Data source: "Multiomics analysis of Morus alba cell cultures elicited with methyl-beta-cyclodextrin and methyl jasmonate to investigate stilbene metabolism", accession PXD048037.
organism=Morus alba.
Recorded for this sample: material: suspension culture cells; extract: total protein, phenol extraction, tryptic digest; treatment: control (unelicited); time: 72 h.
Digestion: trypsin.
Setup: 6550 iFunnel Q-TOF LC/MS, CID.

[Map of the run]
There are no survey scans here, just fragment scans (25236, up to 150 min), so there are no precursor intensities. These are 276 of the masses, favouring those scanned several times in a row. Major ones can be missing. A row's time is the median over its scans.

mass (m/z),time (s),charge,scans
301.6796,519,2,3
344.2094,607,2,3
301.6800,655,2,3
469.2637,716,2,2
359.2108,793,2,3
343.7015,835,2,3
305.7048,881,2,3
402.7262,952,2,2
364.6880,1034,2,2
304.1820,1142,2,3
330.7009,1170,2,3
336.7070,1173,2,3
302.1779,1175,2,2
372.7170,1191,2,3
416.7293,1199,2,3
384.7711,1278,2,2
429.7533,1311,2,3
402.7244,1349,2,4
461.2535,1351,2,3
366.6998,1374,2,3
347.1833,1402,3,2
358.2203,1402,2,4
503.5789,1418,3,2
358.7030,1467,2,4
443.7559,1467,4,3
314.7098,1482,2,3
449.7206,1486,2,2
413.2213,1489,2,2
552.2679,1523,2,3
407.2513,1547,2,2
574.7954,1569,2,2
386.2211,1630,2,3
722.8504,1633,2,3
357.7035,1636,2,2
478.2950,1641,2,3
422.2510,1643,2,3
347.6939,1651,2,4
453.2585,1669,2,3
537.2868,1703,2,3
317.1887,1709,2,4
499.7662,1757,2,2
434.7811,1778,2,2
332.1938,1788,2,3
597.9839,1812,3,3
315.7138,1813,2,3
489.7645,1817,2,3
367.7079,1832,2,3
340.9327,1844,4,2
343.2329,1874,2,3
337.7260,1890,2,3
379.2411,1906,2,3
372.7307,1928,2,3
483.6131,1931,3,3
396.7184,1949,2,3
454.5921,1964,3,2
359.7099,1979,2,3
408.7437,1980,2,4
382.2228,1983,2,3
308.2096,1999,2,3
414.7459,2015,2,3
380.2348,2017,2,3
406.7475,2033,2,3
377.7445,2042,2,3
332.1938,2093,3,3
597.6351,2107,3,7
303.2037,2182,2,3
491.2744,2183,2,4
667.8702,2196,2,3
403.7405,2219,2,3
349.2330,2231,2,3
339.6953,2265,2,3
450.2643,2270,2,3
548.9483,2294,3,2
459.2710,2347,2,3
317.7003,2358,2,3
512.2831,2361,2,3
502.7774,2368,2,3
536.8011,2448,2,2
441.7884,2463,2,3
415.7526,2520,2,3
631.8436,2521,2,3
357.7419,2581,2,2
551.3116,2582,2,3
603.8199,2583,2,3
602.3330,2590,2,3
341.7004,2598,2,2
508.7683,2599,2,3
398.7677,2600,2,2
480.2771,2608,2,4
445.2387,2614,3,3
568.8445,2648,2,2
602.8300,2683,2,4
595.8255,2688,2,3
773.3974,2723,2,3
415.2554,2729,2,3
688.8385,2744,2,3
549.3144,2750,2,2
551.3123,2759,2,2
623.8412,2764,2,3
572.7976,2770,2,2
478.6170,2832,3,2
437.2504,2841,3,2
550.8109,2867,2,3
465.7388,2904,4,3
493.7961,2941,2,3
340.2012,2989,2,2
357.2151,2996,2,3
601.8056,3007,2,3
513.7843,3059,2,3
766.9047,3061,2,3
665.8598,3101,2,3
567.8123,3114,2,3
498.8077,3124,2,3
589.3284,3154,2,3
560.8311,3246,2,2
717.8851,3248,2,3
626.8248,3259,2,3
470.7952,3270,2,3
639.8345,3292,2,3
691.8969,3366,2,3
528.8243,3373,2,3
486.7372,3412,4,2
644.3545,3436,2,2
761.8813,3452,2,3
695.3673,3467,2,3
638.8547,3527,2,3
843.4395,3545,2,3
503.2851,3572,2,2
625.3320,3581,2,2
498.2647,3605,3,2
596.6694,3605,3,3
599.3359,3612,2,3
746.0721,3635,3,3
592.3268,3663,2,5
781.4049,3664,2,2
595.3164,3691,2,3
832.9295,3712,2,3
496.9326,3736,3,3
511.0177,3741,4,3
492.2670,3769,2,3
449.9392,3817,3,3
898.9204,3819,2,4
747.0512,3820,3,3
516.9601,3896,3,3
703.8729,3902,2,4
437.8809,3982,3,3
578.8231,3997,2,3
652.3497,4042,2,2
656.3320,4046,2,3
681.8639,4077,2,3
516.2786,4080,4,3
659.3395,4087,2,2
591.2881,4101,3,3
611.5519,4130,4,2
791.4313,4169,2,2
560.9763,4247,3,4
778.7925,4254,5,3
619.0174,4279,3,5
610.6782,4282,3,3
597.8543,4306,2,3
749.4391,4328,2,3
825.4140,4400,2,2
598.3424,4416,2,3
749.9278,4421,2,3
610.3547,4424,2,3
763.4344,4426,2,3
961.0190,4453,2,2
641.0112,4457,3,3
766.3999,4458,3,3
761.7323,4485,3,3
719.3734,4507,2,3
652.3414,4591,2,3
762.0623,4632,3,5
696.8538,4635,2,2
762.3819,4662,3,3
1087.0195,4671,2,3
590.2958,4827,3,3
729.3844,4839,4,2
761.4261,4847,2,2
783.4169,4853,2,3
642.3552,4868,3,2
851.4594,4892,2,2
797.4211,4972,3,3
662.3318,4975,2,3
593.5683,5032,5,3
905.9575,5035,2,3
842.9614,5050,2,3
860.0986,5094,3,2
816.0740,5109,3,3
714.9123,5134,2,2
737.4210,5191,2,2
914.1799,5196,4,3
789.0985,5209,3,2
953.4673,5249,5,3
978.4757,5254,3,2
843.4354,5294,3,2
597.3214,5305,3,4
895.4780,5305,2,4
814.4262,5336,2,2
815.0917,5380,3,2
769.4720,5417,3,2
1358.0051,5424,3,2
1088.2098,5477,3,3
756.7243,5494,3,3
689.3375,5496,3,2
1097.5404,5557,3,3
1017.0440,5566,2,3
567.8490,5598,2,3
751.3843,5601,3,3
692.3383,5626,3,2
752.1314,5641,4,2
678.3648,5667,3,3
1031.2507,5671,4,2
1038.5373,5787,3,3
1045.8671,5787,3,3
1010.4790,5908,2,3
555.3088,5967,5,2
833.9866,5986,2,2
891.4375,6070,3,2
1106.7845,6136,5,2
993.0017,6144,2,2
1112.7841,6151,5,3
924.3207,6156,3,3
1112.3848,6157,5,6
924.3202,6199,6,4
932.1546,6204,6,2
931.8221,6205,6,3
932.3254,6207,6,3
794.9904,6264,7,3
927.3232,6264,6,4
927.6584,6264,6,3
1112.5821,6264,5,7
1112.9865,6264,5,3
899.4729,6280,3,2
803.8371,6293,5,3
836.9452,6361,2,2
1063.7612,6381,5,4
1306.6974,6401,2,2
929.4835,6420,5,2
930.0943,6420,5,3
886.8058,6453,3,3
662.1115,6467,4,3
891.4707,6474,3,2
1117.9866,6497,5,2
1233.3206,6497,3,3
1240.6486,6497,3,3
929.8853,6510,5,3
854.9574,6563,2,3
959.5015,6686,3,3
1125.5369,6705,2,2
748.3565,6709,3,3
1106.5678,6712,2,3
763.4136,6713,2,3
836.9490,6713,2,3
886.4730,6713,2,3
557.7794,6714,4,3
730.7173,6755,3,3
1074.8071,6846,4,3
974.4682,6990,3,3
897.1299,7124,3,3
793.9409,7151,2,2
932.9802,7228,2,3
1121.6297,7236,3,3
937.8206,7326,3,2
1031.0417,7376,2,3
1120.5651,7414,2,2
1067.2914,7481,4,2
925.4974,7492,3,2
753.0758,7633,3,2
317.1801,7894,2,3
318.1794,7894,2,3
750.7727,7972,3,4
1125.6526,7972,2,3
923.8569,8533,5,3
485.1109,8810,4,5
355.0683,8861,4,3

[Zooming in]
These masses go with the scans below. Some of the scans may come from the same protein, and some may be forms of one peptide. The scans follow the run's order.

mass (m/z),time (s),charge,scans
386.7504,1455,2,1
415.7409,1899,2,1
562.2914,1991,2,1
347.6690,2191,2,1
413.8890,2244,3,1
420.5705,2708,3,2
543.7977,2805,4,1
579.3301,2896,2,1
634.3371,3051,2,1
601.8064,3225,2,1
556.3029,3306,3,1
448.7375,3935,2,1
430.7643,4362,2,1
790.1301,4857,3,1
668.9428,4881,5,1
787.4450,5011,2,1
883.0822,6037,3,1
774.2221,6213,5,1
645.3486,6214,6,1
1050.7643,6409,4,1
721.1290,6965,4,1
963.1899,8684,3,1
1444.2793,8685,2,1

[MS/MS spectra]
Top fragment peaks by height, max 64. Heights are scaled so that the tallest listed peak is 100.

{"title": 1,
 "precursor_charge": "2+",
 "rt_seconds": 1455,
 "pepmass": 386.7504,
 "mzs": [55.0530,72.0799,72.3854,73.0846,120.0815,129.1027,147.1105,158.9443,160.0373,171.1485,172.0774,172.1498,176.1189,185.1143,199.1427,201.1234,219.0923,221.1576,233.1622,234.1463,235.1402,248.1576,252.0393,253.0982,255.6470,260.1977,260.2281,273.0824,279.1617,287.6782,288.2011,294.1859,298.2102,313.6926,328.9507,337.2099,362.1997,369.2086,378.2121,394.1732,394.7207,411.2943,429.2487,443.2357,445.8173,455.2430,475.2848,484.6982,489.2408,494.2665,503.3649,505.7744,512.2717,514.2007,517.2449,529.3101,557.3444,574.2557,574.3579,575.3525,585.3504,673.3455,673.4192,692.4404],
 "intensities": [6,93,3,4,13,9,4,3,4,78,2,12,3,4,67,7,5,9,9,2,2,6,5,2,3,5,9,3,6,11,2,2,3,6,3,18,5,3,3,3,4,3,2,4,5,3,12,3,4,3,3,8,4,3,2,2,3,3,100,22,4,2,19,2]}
Candidate peptides:
1. VVVLNTK (99%)
Protein: 11S seed storage protein (L484_010853, W9SME0, Morus notabilis)
Fragment matches:
immonium V	72.0799
immonium V isotope	73.0846
y1-H2O	129.1027
y1	147.1105
a2	171.1485
a2 isotope	172.1498
b2	199.1427
y2	248.1576
y5-NH3^2	279.1617
y5^2	287.6782
b3	298.2102
y6^2	337.2099
y3	362.1997
b4	411.2943
y4	475.2848
y5	574.3579
y6	673.4192

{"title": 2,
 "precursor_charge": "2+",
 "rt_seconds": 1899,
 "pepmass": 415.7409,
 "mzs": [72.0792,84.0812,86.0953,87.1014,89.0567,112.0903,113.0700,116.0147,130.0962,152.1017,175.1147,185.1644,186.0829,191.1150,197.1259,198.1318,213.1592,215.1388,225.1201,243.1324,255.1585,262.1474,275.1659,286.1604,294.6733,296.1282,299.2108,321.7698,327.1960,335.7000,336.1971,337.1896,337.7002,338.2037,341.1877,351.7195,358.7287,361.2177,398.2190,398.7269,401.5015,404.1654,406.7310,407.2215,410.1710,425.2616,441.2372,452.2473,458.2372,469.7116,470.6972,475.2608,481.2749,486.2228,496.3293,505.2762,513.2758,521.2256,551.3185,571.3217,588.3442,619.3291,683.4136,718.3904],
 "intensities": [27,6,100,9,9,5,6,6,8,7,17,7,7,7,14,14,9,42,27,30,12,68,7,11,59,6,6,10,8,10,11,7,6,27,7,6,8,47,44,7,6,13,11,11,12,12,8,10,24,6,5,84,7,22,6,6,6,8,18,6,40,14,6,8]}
Candidate peptides:
1. ELLNVSR (95%)
Protein: V-type proton ATPase subunit E (L484_012086, W9RQ18, Morus notabilis)
Fragment matches:
immonium V	72.0792
immonium L/I	86.0953
y1	175.1147
a2	215.1388
b2-H2O	225.1201
b2	243.1324
y2	262.1474
y5-NH3^2	286.1604
y5^2	294.6733
b3-H2O	338.2037
y3	361.2177
precursor-H2O^2	406.7310
precursor-NH3^2	407.2215
b4-H2O	452.2473
y4-NH3	458.2372
y4	475.2608
b5-H2O	551.3185
y5-NH3	571.3217
y5	588.3442
y6-H2O	683.4136

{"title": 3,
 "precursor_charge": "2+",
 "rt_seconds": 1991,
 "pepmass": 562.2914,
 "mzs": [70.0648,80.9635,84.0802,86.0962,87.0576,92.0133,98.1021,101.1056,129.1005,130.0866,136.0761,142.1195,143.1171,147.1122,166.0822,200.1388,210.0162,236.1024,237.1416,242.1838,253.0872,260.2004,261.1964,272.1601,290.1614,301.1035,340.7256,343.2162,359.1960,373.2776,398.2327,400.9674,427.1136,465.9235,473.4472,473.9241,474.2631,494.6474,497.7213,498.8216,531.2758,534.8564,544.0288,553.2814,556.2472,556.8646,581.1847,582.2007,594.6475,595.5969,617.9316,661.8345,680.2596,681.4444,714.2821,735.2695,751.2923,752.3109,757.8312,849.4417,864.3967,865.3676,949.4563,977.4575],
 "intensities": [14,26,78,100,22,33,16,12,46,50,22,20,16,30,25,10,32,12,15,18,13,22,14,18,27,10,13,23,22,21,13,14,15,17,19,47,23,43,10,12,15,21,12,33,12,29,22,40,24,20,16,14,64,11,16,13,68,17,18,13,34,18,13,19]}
Candidate peptides:
1. (+27.99)-NYYNPALIK (80%)
Protein: rRNA-processing protein FYV7 (L484_020470, W9SZQ0, Morus notabilis), if the peptide is right
Fragment matches:
immonium P	70.0648
immonium K-NH3	84.0802
immonium L/I	86.0962
immonium K	101.1056
y1-H2O	129.1005
y1-NH3	130.0866
immonium Y	136.0761
y1	147.1122
y2-H2O	242.1838
y2	260.2004
y3	373.2776
precursor-H2O^2	553.2814
b5	680.2596
b6	751.2923
b7	864.3967
b8	977.4575

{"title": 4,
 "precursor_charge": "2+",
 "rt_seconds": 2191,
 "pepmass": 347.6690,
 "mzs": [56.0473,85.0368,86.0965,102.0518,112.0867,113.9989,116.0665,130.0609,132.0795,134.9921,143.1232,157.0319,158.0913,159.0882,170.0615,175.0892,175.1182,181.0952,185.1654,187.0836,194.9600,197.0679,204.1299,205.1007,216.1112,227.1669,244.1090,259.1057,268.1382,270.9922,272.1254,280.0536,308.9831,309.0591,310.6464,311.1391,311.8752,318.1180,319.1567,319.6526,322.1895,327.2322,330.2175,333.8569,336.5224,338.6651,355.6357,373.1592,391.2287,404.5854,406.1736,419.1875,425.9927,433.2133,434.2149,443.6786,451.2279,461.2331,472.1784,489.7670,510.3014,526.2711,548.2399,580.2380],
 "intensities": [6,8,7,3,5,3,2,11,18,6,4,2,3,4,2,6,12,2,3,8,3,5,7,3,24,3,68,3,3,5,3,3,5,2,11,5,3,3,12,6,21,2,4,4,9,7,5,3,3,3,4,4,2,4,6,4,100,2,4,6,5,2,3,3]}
Candidate peptides: no confident match

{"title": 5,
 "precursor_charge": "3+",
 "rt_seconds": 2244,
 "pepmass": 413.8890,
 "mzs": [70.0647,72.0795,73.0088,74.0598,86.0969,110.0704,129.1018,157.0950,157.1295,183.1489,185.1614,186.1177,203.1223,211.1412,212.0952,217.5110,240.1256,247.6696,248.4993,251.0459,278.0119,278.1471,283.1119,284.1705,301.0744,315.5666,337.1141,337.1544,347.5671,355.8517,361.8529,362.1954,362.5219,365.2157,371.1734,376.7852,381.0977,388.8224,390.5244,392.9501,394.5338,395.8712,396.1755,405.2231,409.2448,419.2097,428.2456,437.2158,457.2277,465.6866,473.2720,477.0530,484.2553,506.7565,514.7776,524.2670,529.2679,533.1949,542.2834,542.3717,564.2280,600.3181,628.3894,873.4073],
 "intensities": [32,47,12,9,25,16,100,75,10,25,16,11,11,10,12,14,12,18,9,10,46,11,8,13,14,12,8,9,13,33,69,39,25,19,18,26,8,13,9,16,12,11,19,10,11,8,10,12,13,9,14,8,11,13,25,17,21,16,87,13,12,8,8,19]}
Candidate peptides:
1. GVPIC(+57.02)LATGSHK (98%)
Protein: (DL)-glycerol-3-phosphatase 2 (L484_012845, W9R5B0, Morus notabilis)
Fragment matches:
immonium P	70.0647
immonium V	72.0795
y1^2	74.0598
immonium L/I	86.0969
immonium H	110.0704
a2	129.1018
b2	157.0950
y2	284.1705
PIC(+57.02) internal	371.1734
y8^2	437.2158
PIC(+57.02)L internal	484.2553
y5	529.2679
y10^2	542.2834
y6	600.3181
y8	873.4073

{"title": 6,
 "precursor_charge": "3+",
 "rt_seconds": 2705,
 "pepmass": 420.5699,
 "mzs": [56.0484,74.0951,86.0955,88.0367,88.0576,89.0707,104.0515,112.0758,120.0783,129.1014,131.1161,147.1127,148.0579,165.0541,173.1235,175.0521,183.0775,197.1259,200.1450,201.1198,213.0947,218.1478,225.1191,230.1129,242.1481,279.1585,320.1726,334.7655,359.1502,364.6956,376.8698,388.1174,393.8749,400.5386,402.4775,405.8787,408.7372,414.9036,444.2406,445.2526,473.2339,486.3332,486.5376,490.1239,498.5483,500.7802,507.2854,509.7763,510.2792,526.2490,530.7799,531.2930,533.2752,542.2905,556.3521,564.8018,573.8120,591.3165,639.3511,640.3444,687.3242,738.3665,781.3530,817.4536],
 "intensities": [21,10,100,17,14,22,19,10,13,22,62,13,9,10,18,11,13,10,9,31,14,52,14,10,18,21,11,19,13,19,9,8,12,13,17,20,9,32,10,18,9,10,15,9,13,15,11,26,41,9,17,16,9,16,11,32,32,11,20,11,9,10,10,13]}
Candidate peptides:
1. LQEGFKLPEAK (99%)
Protein: 11S seed storage protein (L484_010853, W9SME0, Morus notabilis)
Fragment matches:
immonium L/I	86.0955
immonium F	120.0783
y1-H2O	129.1014
y1	147.1127
y2-NH3	201.1198
y2	218.1478
b2-NH3	225.1191
b2	242.1481
b7^2	408.7372
precursor-NH3^3	414.9036
y4	444.2406
y8^2	445.2526
y9-H2O^2	500.7802
y9^2	509.7763
y10-H2O^2	564.8018
y10^2	573.8120

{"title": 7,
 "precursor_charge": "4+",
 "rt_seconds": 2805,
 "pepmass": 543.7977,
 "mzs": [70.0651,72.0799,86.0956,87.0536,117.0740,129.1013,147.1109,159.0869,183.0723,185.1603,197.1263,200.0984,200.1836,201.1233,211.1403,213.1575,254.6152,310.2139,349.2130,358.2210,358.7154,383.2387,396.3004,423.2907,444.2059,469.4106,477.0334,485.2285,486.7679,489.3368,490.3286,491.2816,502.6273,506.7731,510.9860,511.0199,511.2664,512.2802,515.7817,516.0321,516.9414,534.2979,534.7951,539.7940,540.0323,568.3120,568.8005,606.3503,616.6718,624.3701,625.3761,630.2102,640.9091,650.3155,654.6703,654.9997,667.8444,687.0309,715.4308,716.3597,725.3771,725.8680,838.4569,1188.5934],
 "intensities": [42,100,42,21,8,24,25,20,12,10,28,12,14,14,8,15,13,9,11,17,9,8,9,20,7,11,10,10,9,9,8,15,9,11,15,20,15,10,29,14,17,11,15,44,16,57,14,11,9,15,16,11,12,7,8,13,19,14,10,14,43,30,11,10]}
Candidate peptides: unknown

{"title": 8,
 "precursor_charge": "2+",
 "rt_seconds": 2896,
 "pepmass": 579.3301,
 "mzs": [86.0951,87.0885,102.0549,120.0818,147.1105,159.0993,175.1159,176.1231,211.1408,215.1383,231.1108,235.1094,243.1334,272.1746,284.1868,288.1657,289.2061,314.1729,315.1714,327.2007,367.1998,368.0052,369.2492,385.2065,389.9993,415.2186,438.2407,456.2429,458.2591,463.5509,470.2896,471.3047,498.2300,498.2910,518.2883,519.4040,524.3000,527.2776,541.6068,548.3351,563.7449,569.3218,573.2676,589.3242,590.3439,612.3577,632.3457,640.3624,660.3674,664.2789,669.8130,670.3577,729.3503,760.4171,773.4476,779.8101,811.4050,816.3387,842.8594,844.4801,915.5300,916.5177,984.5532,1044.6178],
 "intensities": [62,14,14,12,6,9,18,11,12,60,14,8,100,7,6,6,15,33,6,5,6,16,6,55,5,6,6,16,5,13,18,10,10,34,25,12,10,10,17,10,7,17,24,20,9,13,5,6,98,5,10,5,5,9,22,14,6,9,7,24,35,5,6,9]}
Candidate peptides:
1. LEAALAATEIR (99%)
Protein: Malonyl-CoA:ACP transacylase (MAT) domain-containing protein (L484_011151, W9RA88, Morus notabilis)
Fragment matches:
immonium L/I	86.0951
immonium E	102.0549
y1	175.1159
a2	215.1383
b2	243.1334
b3	314.1729
AALA internal	327.2007
b4-H2O	367.1998
b4	385.2065
ATEI internal	415.2186
y9^2	458.2591
b5	498.2910
y4	518.2883
b6	569.3218
y5	589.3242
b7	640.3624
y6	660.3674
y7	773.4476
y8	844.4801
y9	915.5300

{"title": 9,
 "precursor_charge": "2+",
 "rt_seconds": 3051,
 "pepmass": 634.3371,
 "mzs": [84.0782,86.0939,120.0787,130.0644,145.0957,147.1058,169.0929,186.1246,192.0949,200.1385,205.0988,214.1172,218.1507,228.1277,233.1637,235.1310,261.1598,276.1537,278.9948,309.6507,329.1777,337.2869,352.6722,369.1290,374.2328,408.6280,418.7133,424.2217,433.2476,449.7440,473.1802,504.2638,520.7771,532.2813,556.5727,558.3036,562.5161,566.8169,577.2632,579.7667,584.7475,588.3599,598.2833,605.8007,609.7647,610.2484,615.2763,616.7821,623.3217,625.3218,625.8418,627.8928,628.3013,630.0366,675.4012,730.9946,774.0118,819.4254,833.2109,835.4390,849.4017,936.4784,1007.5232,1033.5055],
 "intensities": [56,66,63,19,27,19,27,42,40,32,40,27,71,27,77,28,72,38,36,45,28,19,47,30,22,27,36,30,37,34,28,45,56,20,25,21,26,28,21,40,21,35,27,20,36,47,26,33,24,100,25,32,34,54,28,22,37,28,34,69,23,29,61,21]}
Candidate peptides:
1. FLATC(+57.02)SLTGVAK (99%)
Protein: U4/U6 small nuclear ribonucleoprotein PRP4-like protein (L484_015499, W9RUJ5, Morus notabilis)
Fragment matches:
immonium L/I	86.0939
immonium F	120.0787
y2-H2O	200.1385
y2	218.1507
a2	233.1637
b2	261.1598
y4	374.2328
b4	433.2476
y10^2	504.2638
y6	588.3599
precursor-H2O^2	625.3218
y7	675.4012
y8	835.4390
y9	936.4784
y10	1007.5232

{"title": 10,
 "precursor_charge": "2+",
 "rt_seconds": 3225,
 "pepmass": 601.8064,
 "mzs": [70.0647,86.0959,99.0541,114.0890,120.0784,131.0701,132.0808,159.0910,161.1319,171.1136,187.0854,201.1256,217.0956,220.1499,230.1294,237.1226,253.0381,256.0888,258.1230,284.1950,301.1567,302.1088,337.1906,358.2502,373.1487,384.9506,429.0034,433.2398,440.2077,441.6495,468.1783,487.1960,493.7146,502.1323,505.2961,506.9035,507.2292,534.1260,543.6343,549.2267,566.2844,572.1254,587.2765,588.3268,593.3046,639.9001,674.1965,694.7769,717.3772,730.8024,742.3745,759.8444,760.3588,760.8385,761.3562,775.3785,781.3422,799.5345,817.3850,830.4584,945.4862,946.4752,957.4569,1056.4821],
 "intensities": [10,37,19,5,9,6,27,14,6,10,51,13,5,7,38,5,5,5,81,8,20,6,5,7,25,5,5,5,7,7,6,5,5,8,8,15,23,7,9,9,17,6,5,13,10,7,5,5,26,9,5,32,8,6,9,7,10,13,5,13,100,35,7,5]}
Candidate peptides:
1. AWDLEENVVK (99%)
Protein: 11S seed storage protein (L484_010853, W9SME0, Morus notabilis)
Fragment matches:
immonium L/I	86.0959
immonium W	159.0910
a2	230.1294
b2	258.1230
b3	373.1487
y9^2	566.2844
y5	588.3268
y6	717.3772
y7	830.4584
y8	945.4862
b9	1056.4821

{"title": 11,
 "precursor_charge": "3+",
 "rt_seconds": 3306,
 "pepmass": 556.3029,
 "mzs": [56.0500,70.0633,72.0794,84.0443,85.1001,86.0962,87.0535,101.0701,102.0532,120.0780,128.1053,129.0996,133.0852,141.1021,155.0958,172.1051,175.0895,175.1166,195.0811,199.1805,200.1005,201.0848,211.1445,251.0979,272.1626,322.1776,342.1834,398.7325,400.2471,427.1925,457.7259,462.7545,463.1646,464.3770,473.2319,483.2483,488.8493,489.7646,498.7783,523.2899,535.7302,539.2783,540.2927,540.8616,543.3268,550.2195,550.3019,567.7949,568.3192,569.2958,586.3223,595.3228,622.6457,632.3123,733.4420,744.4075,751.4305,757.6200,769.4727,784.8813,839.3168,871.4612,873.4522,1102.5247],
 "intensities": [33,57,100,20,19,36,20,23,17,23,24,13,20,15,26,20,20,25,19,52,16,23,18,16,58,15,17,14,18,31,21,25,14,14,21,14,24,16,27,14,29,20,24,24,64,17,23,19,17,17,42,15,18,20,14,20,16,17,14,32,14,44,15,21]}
Candidate peptides:
1. LIGSTNPLQAEPGTIR (90%)
Protein: Nucleoside diphosphate kinase (L484_006917, W9SFA4, Morus notabilis)
Fragment matches:
immonium P	70.0633
immonium E-H2O	84.0443
immonium L/I	86.0962
immonium Q	101.0701
immonium E	102.0532
y1	175.1166
a2	199.1805
y5^2	272.1626
PLQAE internal	539.2783
y5	543.3268
precursor-H2O^3	550.3019
b6-H2O	568.3192
b6-NH3	569.2958
b6	586.3223
y8	871.4612

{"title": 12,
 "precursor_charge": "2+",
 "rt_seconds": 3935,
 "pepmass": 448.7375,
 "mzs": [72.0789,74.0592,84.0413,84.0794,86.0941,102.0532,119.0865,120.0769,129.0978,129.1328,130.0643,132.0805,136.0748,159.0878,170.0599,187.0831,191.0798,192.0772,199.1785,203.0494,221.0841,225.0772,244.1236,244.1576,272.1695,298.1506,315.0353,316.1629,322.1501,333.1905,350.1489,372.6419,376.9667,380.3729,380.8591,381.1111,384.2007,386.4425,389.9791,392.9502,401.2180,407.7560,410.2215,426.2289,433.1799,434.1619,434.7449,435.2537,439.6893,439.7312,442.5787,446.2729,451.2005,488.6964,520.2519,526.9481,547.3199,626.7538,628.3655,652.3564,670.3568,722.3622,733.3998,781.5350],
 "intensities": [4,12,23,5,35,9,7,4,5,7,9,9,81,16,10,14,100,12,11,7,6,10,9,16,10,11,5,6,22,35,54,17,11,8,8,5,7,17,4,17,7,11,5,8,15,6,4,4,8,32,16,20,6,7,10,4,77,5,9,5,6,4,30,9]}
Candidate peptides:
1. YWTSALR (90%)
Protein: Uncharacterized protein (L484_012333, W9RVA8, Morus notabilis)
Fragment matches:
immonium T	74.0592
immonium L/I	86.0941
immonium Y	136.0748
a2	322.1501
b2	350.1489
b3-H2O	433.1799
precursor-H2O^2	439.7312
y4	446.2729
b3	451.2005
y5	547.3199
b6	722.3622
y6	733.3998

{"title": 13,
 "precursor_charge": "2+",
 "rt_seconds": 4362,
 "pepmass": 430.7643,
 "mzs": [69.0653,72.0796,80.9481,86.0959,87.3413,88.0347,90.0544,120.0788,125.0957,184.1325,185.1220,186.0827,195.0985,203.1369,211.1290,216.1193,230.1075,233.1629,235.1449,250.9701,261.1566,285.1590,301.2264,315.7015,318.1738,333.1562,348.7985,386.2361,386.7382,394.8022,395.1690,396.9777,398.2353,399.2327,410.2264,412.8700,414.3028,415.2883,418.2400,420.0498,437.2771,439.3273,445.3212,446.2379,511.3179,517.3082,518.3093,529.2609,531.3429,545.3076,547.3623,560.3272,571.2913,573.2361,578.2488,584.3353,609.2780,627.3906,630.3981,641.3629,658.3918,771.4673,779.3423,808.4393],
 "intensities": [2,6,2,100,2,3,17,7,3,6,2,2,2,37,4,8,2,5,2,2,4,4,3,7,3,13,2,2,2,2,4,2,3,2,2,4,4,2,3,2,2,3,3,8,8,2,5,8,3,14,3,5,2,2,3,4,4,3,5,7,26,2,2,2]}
Candidate peptides:
1. LFGQVLIA (95%)
Protein: V-type proton ATPase subunit E (L484_012086, W9RQ18, Morus notabilis)
Fragment matches:
immonium V	72.0796
immonium L/I	86.0959
y1	90.0544
immonium F	120.0788
y2	203.1369
a2	233.1629
b2	261.1566
b3	318.1738
FGQ internal	333.1562
GQVL internal	398.2353
y4	415.2883
a4	418.2400
b4	446.2379
a5	517.3082
b5	545.3076
b6-NH3	641.3629
b6	658.3918
b7	771.4673

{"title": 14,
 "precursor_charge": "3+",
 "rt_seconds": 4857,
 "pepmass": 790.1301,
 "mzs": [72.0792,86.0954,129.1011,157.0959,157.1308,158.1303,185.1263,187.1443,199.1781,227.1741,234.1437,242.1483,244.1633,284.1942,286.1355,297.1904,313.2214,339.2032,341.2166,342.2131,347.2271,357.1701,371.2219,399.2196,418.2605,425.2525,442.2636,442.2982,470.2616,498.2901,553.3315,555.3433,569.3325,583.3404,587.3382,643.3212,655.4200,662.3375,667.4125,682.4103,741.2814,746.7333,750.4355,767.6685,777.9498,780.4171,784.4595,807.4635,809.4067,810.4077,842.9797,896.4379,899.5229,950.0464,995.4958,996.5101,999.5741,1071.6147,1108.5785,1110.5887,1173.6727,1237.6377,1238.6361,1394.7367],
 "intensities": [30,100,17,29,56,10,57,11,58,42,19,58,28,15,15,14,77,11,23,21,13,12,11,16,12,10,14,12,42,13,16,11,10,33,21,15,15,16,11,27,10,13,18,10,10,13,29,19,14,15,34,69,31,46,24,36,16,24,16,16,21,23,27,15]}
Candidate peptides:
1. LLGSVTIANGGVLPNIHQNLLPK (99%)
Protein: Histone H2A (L484_020428, W9SLS4, Morus notabilis)
Fragment matches:
immonium V	72.0792
immonium L/I	86.0954
y1-H2O	129.1011
a2	199.1781
b2	227.1741
y2	244.1633
b3	284.1942
b4	371.2219
y7^2	425.2525
b6-H2O	553.3315
y10^2	587.3382
y14^2	750.4355
precursor-NH3^3	784.4595
y15^2	807.4635
y16^2	842.9797
y17^2	899.5229
y18^2	950.0464
y19^2	999.5741
y21^2	1071.6147
y10	1173.6727
Probably co-isolated: AIGVELVSFDEALSK, charge 2, m/z 789.43; its peaks: b2 185.1263, y2 234.1437, b3 242.1483, b4 341.2166, y3 347.2271, b5 470.2616, b6 583.3404, y6 662.3375, b7 682.4103, y7 809.4067, y8 896.4379, y9 995.4958, y10 1108.5785

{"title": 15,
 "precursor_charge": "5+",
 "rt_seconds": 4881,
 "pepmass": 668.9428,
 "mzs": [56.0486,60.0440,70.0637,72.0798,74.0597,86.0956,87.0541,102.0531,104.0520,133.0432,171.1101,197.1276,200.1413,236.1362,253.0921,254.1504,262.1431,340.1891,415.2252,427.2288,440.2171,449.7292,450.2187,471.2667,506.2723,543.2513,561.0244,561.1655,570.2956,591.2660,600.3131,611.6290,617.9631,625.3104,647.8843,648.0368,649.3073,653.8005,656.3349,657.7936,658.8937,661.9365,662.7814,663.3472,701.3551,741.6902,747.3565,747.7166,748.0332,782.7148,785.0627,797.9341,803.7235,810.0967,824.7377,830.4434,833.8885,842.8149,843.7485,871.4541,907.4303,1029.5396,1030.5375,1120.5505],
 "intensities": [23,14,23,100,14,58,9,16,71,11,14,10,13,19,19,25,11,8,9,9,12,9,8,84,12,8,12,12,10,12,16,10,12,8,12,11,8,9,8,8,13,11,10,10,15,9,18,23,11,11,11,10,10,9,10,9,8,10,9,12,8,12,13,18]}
Candidate peptides:
1. DHVLNHLSIPAAC(+57.02)FTHPEISMVGLTEPQAR (90%)
Protein: dihydrolipoyl dehydrogenase (L484_007729, W9QVW5, Morus notabilis)
Fragment matches:
immonium S	60.0440
immonium P	70.0637
immonium V	72.0798
immonium T	74.0597
immonium L/I	86.0956
immonium N	87.0541
immonium E	102.0531
immonium M	104.0520
immonium C(cam)	133.0432
GL internal	171.1101
y4^2	236.1362
b2	253.0921
b7^2	415.2252
y8-H2O^2	427.2288
b8-H2O^2	449.7292
b8-NH3^2	450.2187
y4	471.2667
b9-H2O^2	506.2723
y5	600.3131
y6	701.3551
b20^3	747.3565
y8	871.4541
b16^2	907.4303
b9	1029.5396
b9 isotope	1030.5375
b20^2	1120.5505

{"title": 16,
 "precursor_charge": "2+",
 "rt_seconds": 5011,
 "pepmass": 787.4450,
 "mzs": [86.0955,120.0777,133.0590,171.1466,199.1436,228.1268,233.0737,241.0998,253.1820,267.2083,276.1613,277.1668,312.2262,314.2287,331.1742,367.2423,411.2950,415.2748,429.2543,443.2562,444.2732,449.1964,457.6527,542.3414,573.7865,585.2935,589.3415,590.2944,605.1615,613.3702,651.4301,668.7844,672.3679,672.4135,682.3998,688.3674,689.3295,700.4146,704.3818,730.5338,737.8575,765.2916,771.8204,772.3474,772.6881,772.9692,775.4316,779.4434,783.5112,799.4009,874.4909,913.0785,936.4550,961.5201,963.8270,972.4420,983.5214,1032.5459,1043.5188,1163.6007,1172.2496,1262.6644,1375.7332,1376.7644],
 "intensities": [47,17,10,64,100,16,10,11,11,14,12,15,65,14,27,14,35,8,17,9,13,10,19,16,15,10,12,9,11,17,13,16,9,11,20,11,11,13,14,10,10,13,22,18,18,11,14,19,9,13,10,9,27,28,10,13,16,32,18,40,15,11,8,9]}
Candidate peptides:
1. VVLVMASVADTLVEK (99%)
Protein: NADP-dependent glyceraldehyde-3-phosphate dehydrogenase (L484_014472, W9R5Q7, Morus notabilis)
Fragment matches:
immonium L/I	86.0955
a2	171.1466
b2	199.1436
b3	312.2262
b4	411.2950
b5	542.3414
y11-NH3^2	573.7865
b6	613.3702
a7	672.4135
b7-H2O	682.3998
y13^2	688.3674
b7	700.4146
y6	704.3818
y7	775.4316
y8	874.4909
y9	961.5201
y10	1032.5459
y11	1163.6007
y12	1262.6644
y13	1375.7332

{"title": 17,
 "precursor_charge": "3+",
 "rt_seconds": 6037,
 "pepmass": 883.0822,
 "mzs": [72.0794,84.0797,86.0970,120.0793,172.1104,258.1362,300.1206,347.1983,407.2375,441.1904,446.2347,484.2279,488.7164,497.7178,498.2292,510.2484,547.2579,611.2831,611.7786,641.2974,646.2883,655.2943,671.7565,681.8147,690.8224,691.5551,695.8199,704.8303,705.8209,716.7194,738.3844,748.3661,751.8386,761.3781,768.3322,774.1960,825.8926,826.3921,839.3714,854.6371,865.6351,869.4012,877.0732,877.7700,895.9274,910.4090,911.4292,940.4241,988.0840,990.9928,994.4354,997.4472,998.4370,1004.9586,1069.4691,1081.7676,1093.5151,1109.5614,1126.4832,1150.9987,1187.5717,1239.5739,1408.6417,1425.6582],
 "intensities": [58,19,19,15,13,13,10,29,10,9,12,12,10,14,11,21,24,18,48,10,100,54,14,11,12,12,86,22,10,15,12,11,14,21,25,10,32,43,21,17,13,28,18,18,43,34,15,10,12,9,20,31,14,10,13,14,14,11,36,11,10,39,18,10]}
Candidate peptides:
1. C(+39.99)REHDLSLVESVLESAAEEYAEK (65%)
Protein: V-type proton ATPase subunit E (L484_012086, W9RQ18, Morus notabilis), if the peptide is right
Fragment matches:
immonium V	72.0794
immonium K-NH3	84.0797
immonium L/I	86.0970
y3	347.1983
b7^2	441.1904
b8-H2O^2	488.7164
b8^2	497.7178
y4	510.2484
b9^2	547.2579
y11-H2O^2	611.2831
b10^2	611.7786
b11-H2O^2	646.2883
b11^2	655.2943
b12-H2O^2	695.8199
b12^2	704.8303
b13^2	761.3781
y6	768.3322
b14^2	825.8926
b14^2 isotope	826.3921
y7	839.3714
b15^2	869.4012
precursor-H2O^3	877.0732
b16-H2O^2	895.9274
y8	910.4090
b17^2	940.4241
b8	994.4354
y9	997.4472
b18^2	1004.9586
b19^2	1069.4691
b9	1093.5151
y10	1126.4832
b20^2	1150.9987
y11	1239.5739
b12	1408.6417
y13	1425.6582

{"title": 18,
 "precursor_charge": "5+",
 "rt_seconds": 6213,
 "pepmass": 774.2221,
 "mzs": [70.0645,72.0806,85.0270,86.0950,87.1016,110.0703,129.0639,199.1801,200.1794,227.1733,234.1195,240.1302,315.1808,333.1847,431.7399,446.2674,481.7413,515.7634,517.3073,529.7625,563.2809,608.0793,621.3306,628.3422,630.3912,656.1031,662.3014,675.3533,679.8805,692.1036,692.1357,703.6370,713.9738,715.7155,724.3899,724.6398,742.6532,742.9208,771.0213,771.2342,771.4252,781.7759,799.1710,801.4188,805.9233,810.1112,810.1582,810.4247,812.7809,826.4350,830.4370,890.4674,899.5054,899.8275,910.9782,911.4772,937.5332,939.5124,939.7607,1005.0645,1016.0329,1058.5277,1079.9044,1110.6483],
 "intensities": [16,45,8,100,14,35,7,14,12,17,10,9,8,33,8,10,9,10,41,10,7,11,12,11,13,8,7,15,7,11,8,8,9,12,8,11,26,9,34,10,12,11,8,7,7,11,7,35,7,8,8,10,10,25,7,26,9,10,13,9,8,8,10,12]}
Candidate peptides:
1. LIYRPDNGEILGVHIFGLHAADLIHEASNAIALGTR (90%)
Protein: dihydrolipoyl dehydrogenase (L484_007729, W9QVW5, Morus notabilis)
Fragment matches:
immonium P	70.0645
immonium V	72.0806
immonium L/I	86.0950
immonium H	110.0703
a2	199.1801
b2	227.1733
y3-H2O	315.1808
y3	333.1847
y4	446.2674
y5	517.3073
b9^2	529.7625
y6	630.3912
b19^3	715.7155
y14-H2O^2	724.3899
b22^3	801.4188
y16^2	826.4350
b16-NH3^2	910.9782
b8-H2O	911.4772
b9	1058.5277
b30^3	1079.9044

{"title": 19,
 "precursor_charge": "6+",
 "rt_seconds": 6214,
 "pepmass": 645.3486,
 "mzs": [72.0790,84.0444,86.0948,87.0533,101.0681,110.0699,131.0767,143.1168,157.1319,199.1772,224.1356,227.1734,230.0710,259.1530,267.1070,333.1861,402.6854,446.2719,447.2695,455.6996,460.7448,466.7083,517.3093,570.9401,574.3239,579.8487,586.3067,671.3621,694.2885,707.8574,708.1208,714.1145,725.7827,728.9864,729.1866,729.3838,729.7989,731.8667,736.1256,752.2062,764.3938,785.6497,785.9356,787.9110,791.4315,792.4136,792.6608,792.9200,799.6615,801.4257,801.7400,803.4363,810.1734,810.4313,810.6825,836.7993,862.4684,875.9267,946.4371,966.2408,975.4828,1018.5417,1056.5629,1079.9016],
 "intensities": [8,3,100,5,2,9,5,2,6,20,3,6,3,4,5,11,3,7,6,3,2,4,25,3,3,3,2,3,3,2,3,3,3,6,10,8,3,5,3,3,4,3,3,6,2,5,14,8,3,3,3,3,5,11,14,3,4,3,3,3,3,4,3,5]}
Same neutral mass as scan 18, at another charge and at about the same time. The peaks in common include that scan's b2, b22^3, b30^3, y3, y4 and y5.
Candidate peptides:
1. LIYRPDNGEILGVHIFGLHAADLIHEASNAIALGTR (60%)
Protein: dihydrolipoyl dehydrogenase (L484_007729, W9QVW5, Morus notabilis), if the peptide is right
Fragment matches:
immonium V	72.0790
immonium E-H2O	84.0444
immonium L/I	86.0948
immonium H	110.0699
a2	199.1772
b2	227.1734
HE internal	267.1070
y3	333.1861
y4	446.2719
y5	517.3093
b10^2	586.3067
b12^2	671.3621
b22^3	801.4257
b30^3	1079.9016

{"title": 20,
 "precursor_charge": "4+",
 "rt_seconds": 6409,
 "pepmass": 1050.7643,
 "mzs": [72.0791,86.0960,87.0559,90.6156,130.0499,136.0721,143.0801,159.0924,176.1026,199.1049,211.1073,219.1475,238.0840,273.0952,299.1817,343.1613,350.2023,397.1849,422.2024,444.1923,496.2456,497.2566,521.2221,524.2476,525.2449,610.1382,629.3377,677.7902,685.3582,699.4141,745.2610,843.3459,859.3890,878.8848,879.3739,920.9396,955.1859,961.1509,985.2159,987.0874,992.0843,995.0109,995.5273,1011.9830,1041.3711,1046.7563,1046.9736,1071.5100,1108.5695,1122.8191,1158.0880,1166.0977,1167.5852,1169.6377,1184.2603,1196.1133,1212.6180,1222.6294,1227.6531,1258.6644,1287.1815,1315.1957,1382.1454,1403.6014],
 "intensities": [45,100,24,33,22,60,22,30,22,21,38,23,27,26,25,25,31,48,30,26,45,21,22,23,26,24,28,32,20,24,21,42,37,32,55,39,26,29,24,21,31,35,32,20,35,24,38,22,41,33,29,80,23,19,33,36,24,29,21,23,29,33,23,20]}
Candidate peptides:
1. GYGFVQFDNQESAQNAIDNLNGMLINDKEVFVGHFLR (60%)
Protein: Polyadenylate-binding protein (L484_002253, W9SEC5, Morus notabilis), if the peptide is right
Fragment matches:
immonium V	72.0791
immonium L/I	86.0960
immonium N	87.0559
immonium Y	136.0721
b5	524.2476
y5	629.3377
y17^2	995.0109
y19^2	1108.5695
y20^2	1166.0977
y21^2	1222.6294
y23^2	1315.1957

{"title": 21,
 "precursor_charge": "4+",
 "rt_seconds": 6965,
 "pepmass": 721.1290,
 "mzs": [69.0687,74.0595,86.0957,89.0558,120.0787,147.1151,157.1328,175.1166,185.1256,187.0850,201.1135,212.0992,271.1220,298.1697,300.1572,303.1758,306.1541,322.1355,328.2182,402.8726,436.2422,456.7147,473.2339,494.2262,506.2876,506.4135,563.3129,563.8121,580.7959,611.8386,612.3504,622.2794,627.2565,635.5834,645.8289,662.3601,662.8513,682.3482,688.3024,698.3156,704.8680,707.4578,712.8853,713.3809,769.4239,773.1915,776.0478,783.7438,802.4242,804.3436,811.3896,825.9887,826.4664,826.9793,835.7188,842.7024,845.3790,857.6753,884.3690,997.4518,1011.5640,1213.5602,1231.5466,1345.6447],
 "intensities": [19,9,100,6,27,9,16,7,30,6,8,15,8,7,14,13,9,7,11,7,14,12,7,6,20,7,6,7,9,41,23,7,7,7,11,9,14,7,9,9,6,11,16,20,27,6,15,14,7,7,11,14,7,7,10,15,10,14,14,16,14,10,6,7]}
Candidate peptides:
1. IADPDGLEWFSIITTPNPIFTHLAGR (99%)
Protein: 11S seed storage protein (L484_010853, W9SME0, Morus notabilis)
Fragment matches:
immonium T	74.0595
immonium L/I	86.0957
immonium F	120.0787
a2	157.1328
y1	175.1166
b2	185.1256
b3	300.1572
y3	303.1758
b5-H2O	494.2262
y9^2	506.2876
y10^2	563.3129
y10^2 isotope	563.8121
y11^2	611.8386
y12^2	662.3601
b7	682.3482
PDGLEW internal	698.3156
y13^2	712.8853
y13^2 isotope	713.3809
y14^2	769.4239
b8	811.3896
b9	997.4518
y9	1011.5640
b11-H2O	1213.5602
b11	1231.5466

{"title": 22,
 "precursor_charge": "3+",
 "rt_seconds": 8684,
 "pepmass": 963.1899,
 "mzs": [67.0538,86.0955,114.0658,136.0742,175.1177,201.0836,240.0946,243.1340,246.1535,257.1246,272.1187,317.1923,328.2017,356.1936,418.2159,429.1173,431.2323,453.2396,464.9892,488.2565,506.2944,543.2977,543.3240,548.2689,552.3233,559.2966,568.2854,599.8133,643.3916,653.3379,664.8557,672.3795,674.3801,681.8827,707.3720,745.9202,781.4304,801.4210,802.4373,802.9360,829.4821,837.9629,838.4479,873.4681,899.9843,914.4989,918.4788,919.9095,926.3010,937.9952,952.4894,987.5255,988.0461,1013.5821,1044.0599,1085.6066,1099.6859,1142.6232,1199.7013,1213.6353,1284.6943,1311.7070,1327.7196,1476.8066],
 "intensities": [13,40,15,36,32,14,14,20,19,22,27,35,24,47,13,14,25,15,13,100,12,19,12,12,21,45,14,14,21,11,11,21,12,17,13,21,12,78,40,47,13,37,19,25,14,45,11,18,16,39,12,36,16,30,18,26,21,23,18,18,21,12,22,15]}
Candidate peptides:
1. VGAGAPVYLSAVLEYLAAEVLELAGNAAR (99%)
Protein: Histone H2A (L484_020428, W9SLS4, Morus notabilis)
Fragment matches:
immonium L/I	86.0955
immonium Y	136.0742
y1	175.1177
LE internal	243.1340
y2	246.1535
NAA internal	257.1246
y3	317.1923
b5	356.1936
y4	431.2323
b6	453.2396
y5	488.2565
b7	552.3233
y6	559.2966
y7	672.3795
y8	801.4210
y9	914.4989
y10	1013.5821
b12	1085.6066
y11	1142.6232
y12	1213.6353
y13	1284.6943
b14	1327.7196

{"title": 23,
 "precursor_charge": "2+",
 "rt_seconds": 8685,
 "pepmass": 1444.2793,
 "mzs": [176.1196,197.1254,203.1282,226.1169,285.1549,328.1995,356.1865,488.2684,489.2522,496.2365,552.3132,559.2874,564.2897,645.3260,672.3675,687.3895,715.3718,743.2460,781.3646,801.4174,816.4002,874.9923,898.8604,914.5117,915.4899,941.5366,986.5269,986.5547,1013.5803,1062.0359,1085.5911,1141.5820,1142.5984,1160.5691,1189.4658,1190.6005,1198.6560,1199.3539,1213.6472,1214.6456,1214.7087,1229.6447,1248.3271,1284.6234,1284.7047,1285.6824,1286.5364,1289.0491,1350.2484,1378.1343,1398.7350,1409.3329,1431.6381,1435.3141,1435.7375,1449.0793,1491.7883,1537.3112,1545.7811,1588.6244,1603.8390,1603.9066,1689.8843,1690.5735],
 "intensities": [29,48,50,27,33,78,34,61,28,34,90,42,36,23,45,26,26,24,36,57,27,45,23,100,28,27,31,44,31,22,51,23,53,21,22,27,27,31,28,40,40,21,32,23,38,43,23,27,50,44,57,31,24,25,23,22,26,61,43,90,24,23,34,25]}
Same neutral mass as scan 22, in a different charge state and at about the same time. Shared peaks include scan 22's y6, y7, y8, y9, y10, y11, y12 and y13.
Candidate peptides:
1. VGAGAPVYLSAVLEYLAAEVLELAGNAAR (99%)
Protein: Histone H2A (L484_020428, W9SLS4, Morus notabilis)
Fragment matches:
GAP internal	226.1169
b4	285.1549
b5	356.1865
b7	552.3132
y6	559.2874
y7	672.3675
b8	715.3718
y8	801.4174
y9	914.5117
b10	915.4899
b11	986.5269
y10	1013.5803
b12	1085.5911
y11	1142.5984
y12	1213.6472
y12 isotope	1214.6456
y13	1284.7047
y16	1689.8843

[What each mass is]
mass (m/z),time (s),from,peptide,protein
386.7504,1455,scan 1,VVVLNTK,11S seed storage protein (W9SME0)
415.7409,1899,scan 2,ELLNVSR,V-type proton ATPase subunit E (W9RQ18)
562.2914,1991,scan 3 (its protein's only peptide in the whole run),(+27.99)-NYYNPALIK (uncertain),"rRNA-processing protein FYV7 (W9SZQ0), if the peptide is right (rests on one peptide)"
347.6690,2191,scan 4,no label,-
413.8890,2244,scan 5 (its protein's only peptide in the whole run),GVPIC(+57.02)LATGSHK,(DL)-glycerol-3-phosphatase 2 (W9R5B0) (rests on one peptide)
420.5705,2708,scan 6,LQEGFKLPEAK,11S seed storage protein (W9SME0)
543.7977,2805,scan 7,no label,-
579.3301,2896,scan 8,LEAALAATEIR,Malonyl-CoA:ACP transacylase (MAT) domain-containing protein (W9RA88)
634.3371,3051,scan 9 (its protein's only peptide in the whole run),FLATC(+57.02)SLTGVAK,U4/U6 small nuclear ribonucleoprotein PRP4-like protein (W9RUJ5) (rests on one peptide)
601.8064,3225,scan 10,AWDLEENVVK,11S seed storage protein (W9SME0)
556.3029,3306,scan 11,LIGSTNPLQAEPGTIR,Nucleoside diphosphate kinase (W9SFA4)
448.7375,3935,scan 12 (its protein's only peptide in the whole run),YWTSALR,Uncharacterized protein (W9RVA8) (rests on one peptide)
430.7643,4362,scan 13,LFGQVLIA,V-type proton ATPase subunit E (W9RQ18)
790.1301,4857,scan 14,LLGSVTIANGGVLPNIHQNLLPK,Histone H2A (W9SLS4)
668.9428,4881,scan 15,DHVLNHLSIPAAC(+57.02)FTHPEISMVGLTEPQAR,dihydrolipoyl dehydrogenase (W9QVW5)
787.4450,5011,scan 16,VVLVMASVADTLVEK,NADP-dependent glyceraldehyde-3-phosphate dehydrogenase (W9R5Q7)
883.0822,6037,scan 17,C(+39.99)REHDLSLVESVLESAAEEYAEK (uncertain),"V-type proton ATPase subunit E (W9RQ18), if the peptide is right"
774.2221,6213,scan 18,LIYRPDNGEILGVHIFGLHAADLIHEASNAIALGTR,dihydrolipoyl dehydrogenase (W9QVW5)
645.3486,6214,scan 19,LIYRPDNGEILGVHIFGLHAADLIHEASNAIALGTR (uncertain),"dihydrolipoyl dehydrogenase (W9QVW5), if the peptide is right"
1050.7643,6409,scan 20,GYGFVQFDNQESAQNAIDNLNGMLINDKEVFVGHFLR (uncertain),"Polyadenylate-binding protein (W9SEC5), if the peptide is right"
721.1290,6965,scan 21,IADPDGLEWFSIITTPNPIFTHLAGR,11S seed storage protein (W9SME0)
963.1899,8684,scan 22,VGAGAPVYLSAVLEYLAAEVLELAGNAAR,Histone H2A (W9SLS4)
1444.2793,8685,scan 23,VGAGAPVYLSAVLEYLAAEVLELAGNAAR,Histone H2A (W9SLS4)

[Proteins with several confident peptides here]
- Scans 1, 6, 10 and 21: 4 peptides of 11S seed storage protein (L484_010853, W9SME0, Morus notabilis). These scans cover residues 148-157, 171-181, 207-213 and 290-315 of its 356 residues.
- Scans 2 and 13: 2 peptides of V-type proton ATPase subunit E (L484_012086, W9RQ18, Morus notabilis). These scans cover residues 99-105 and 223-230 of its 230 residues. Scan 17 may belong here too.
- Scans 14, 22 and 23: 2 peptides of Histone H2A (L484_020428, W9SLS4, Morus notabilis). These scans cover residues 48-76 and 101-123 of its 269 residues.
- Scans 15 and 18: 2 peptides of dihydrolipoyl dehydrogenase (L484_007729, W9QVW5, Morus notabilis). These scans cover residues 426-455 and 490-525 of its 566 residues. Scan 19 may belong here too.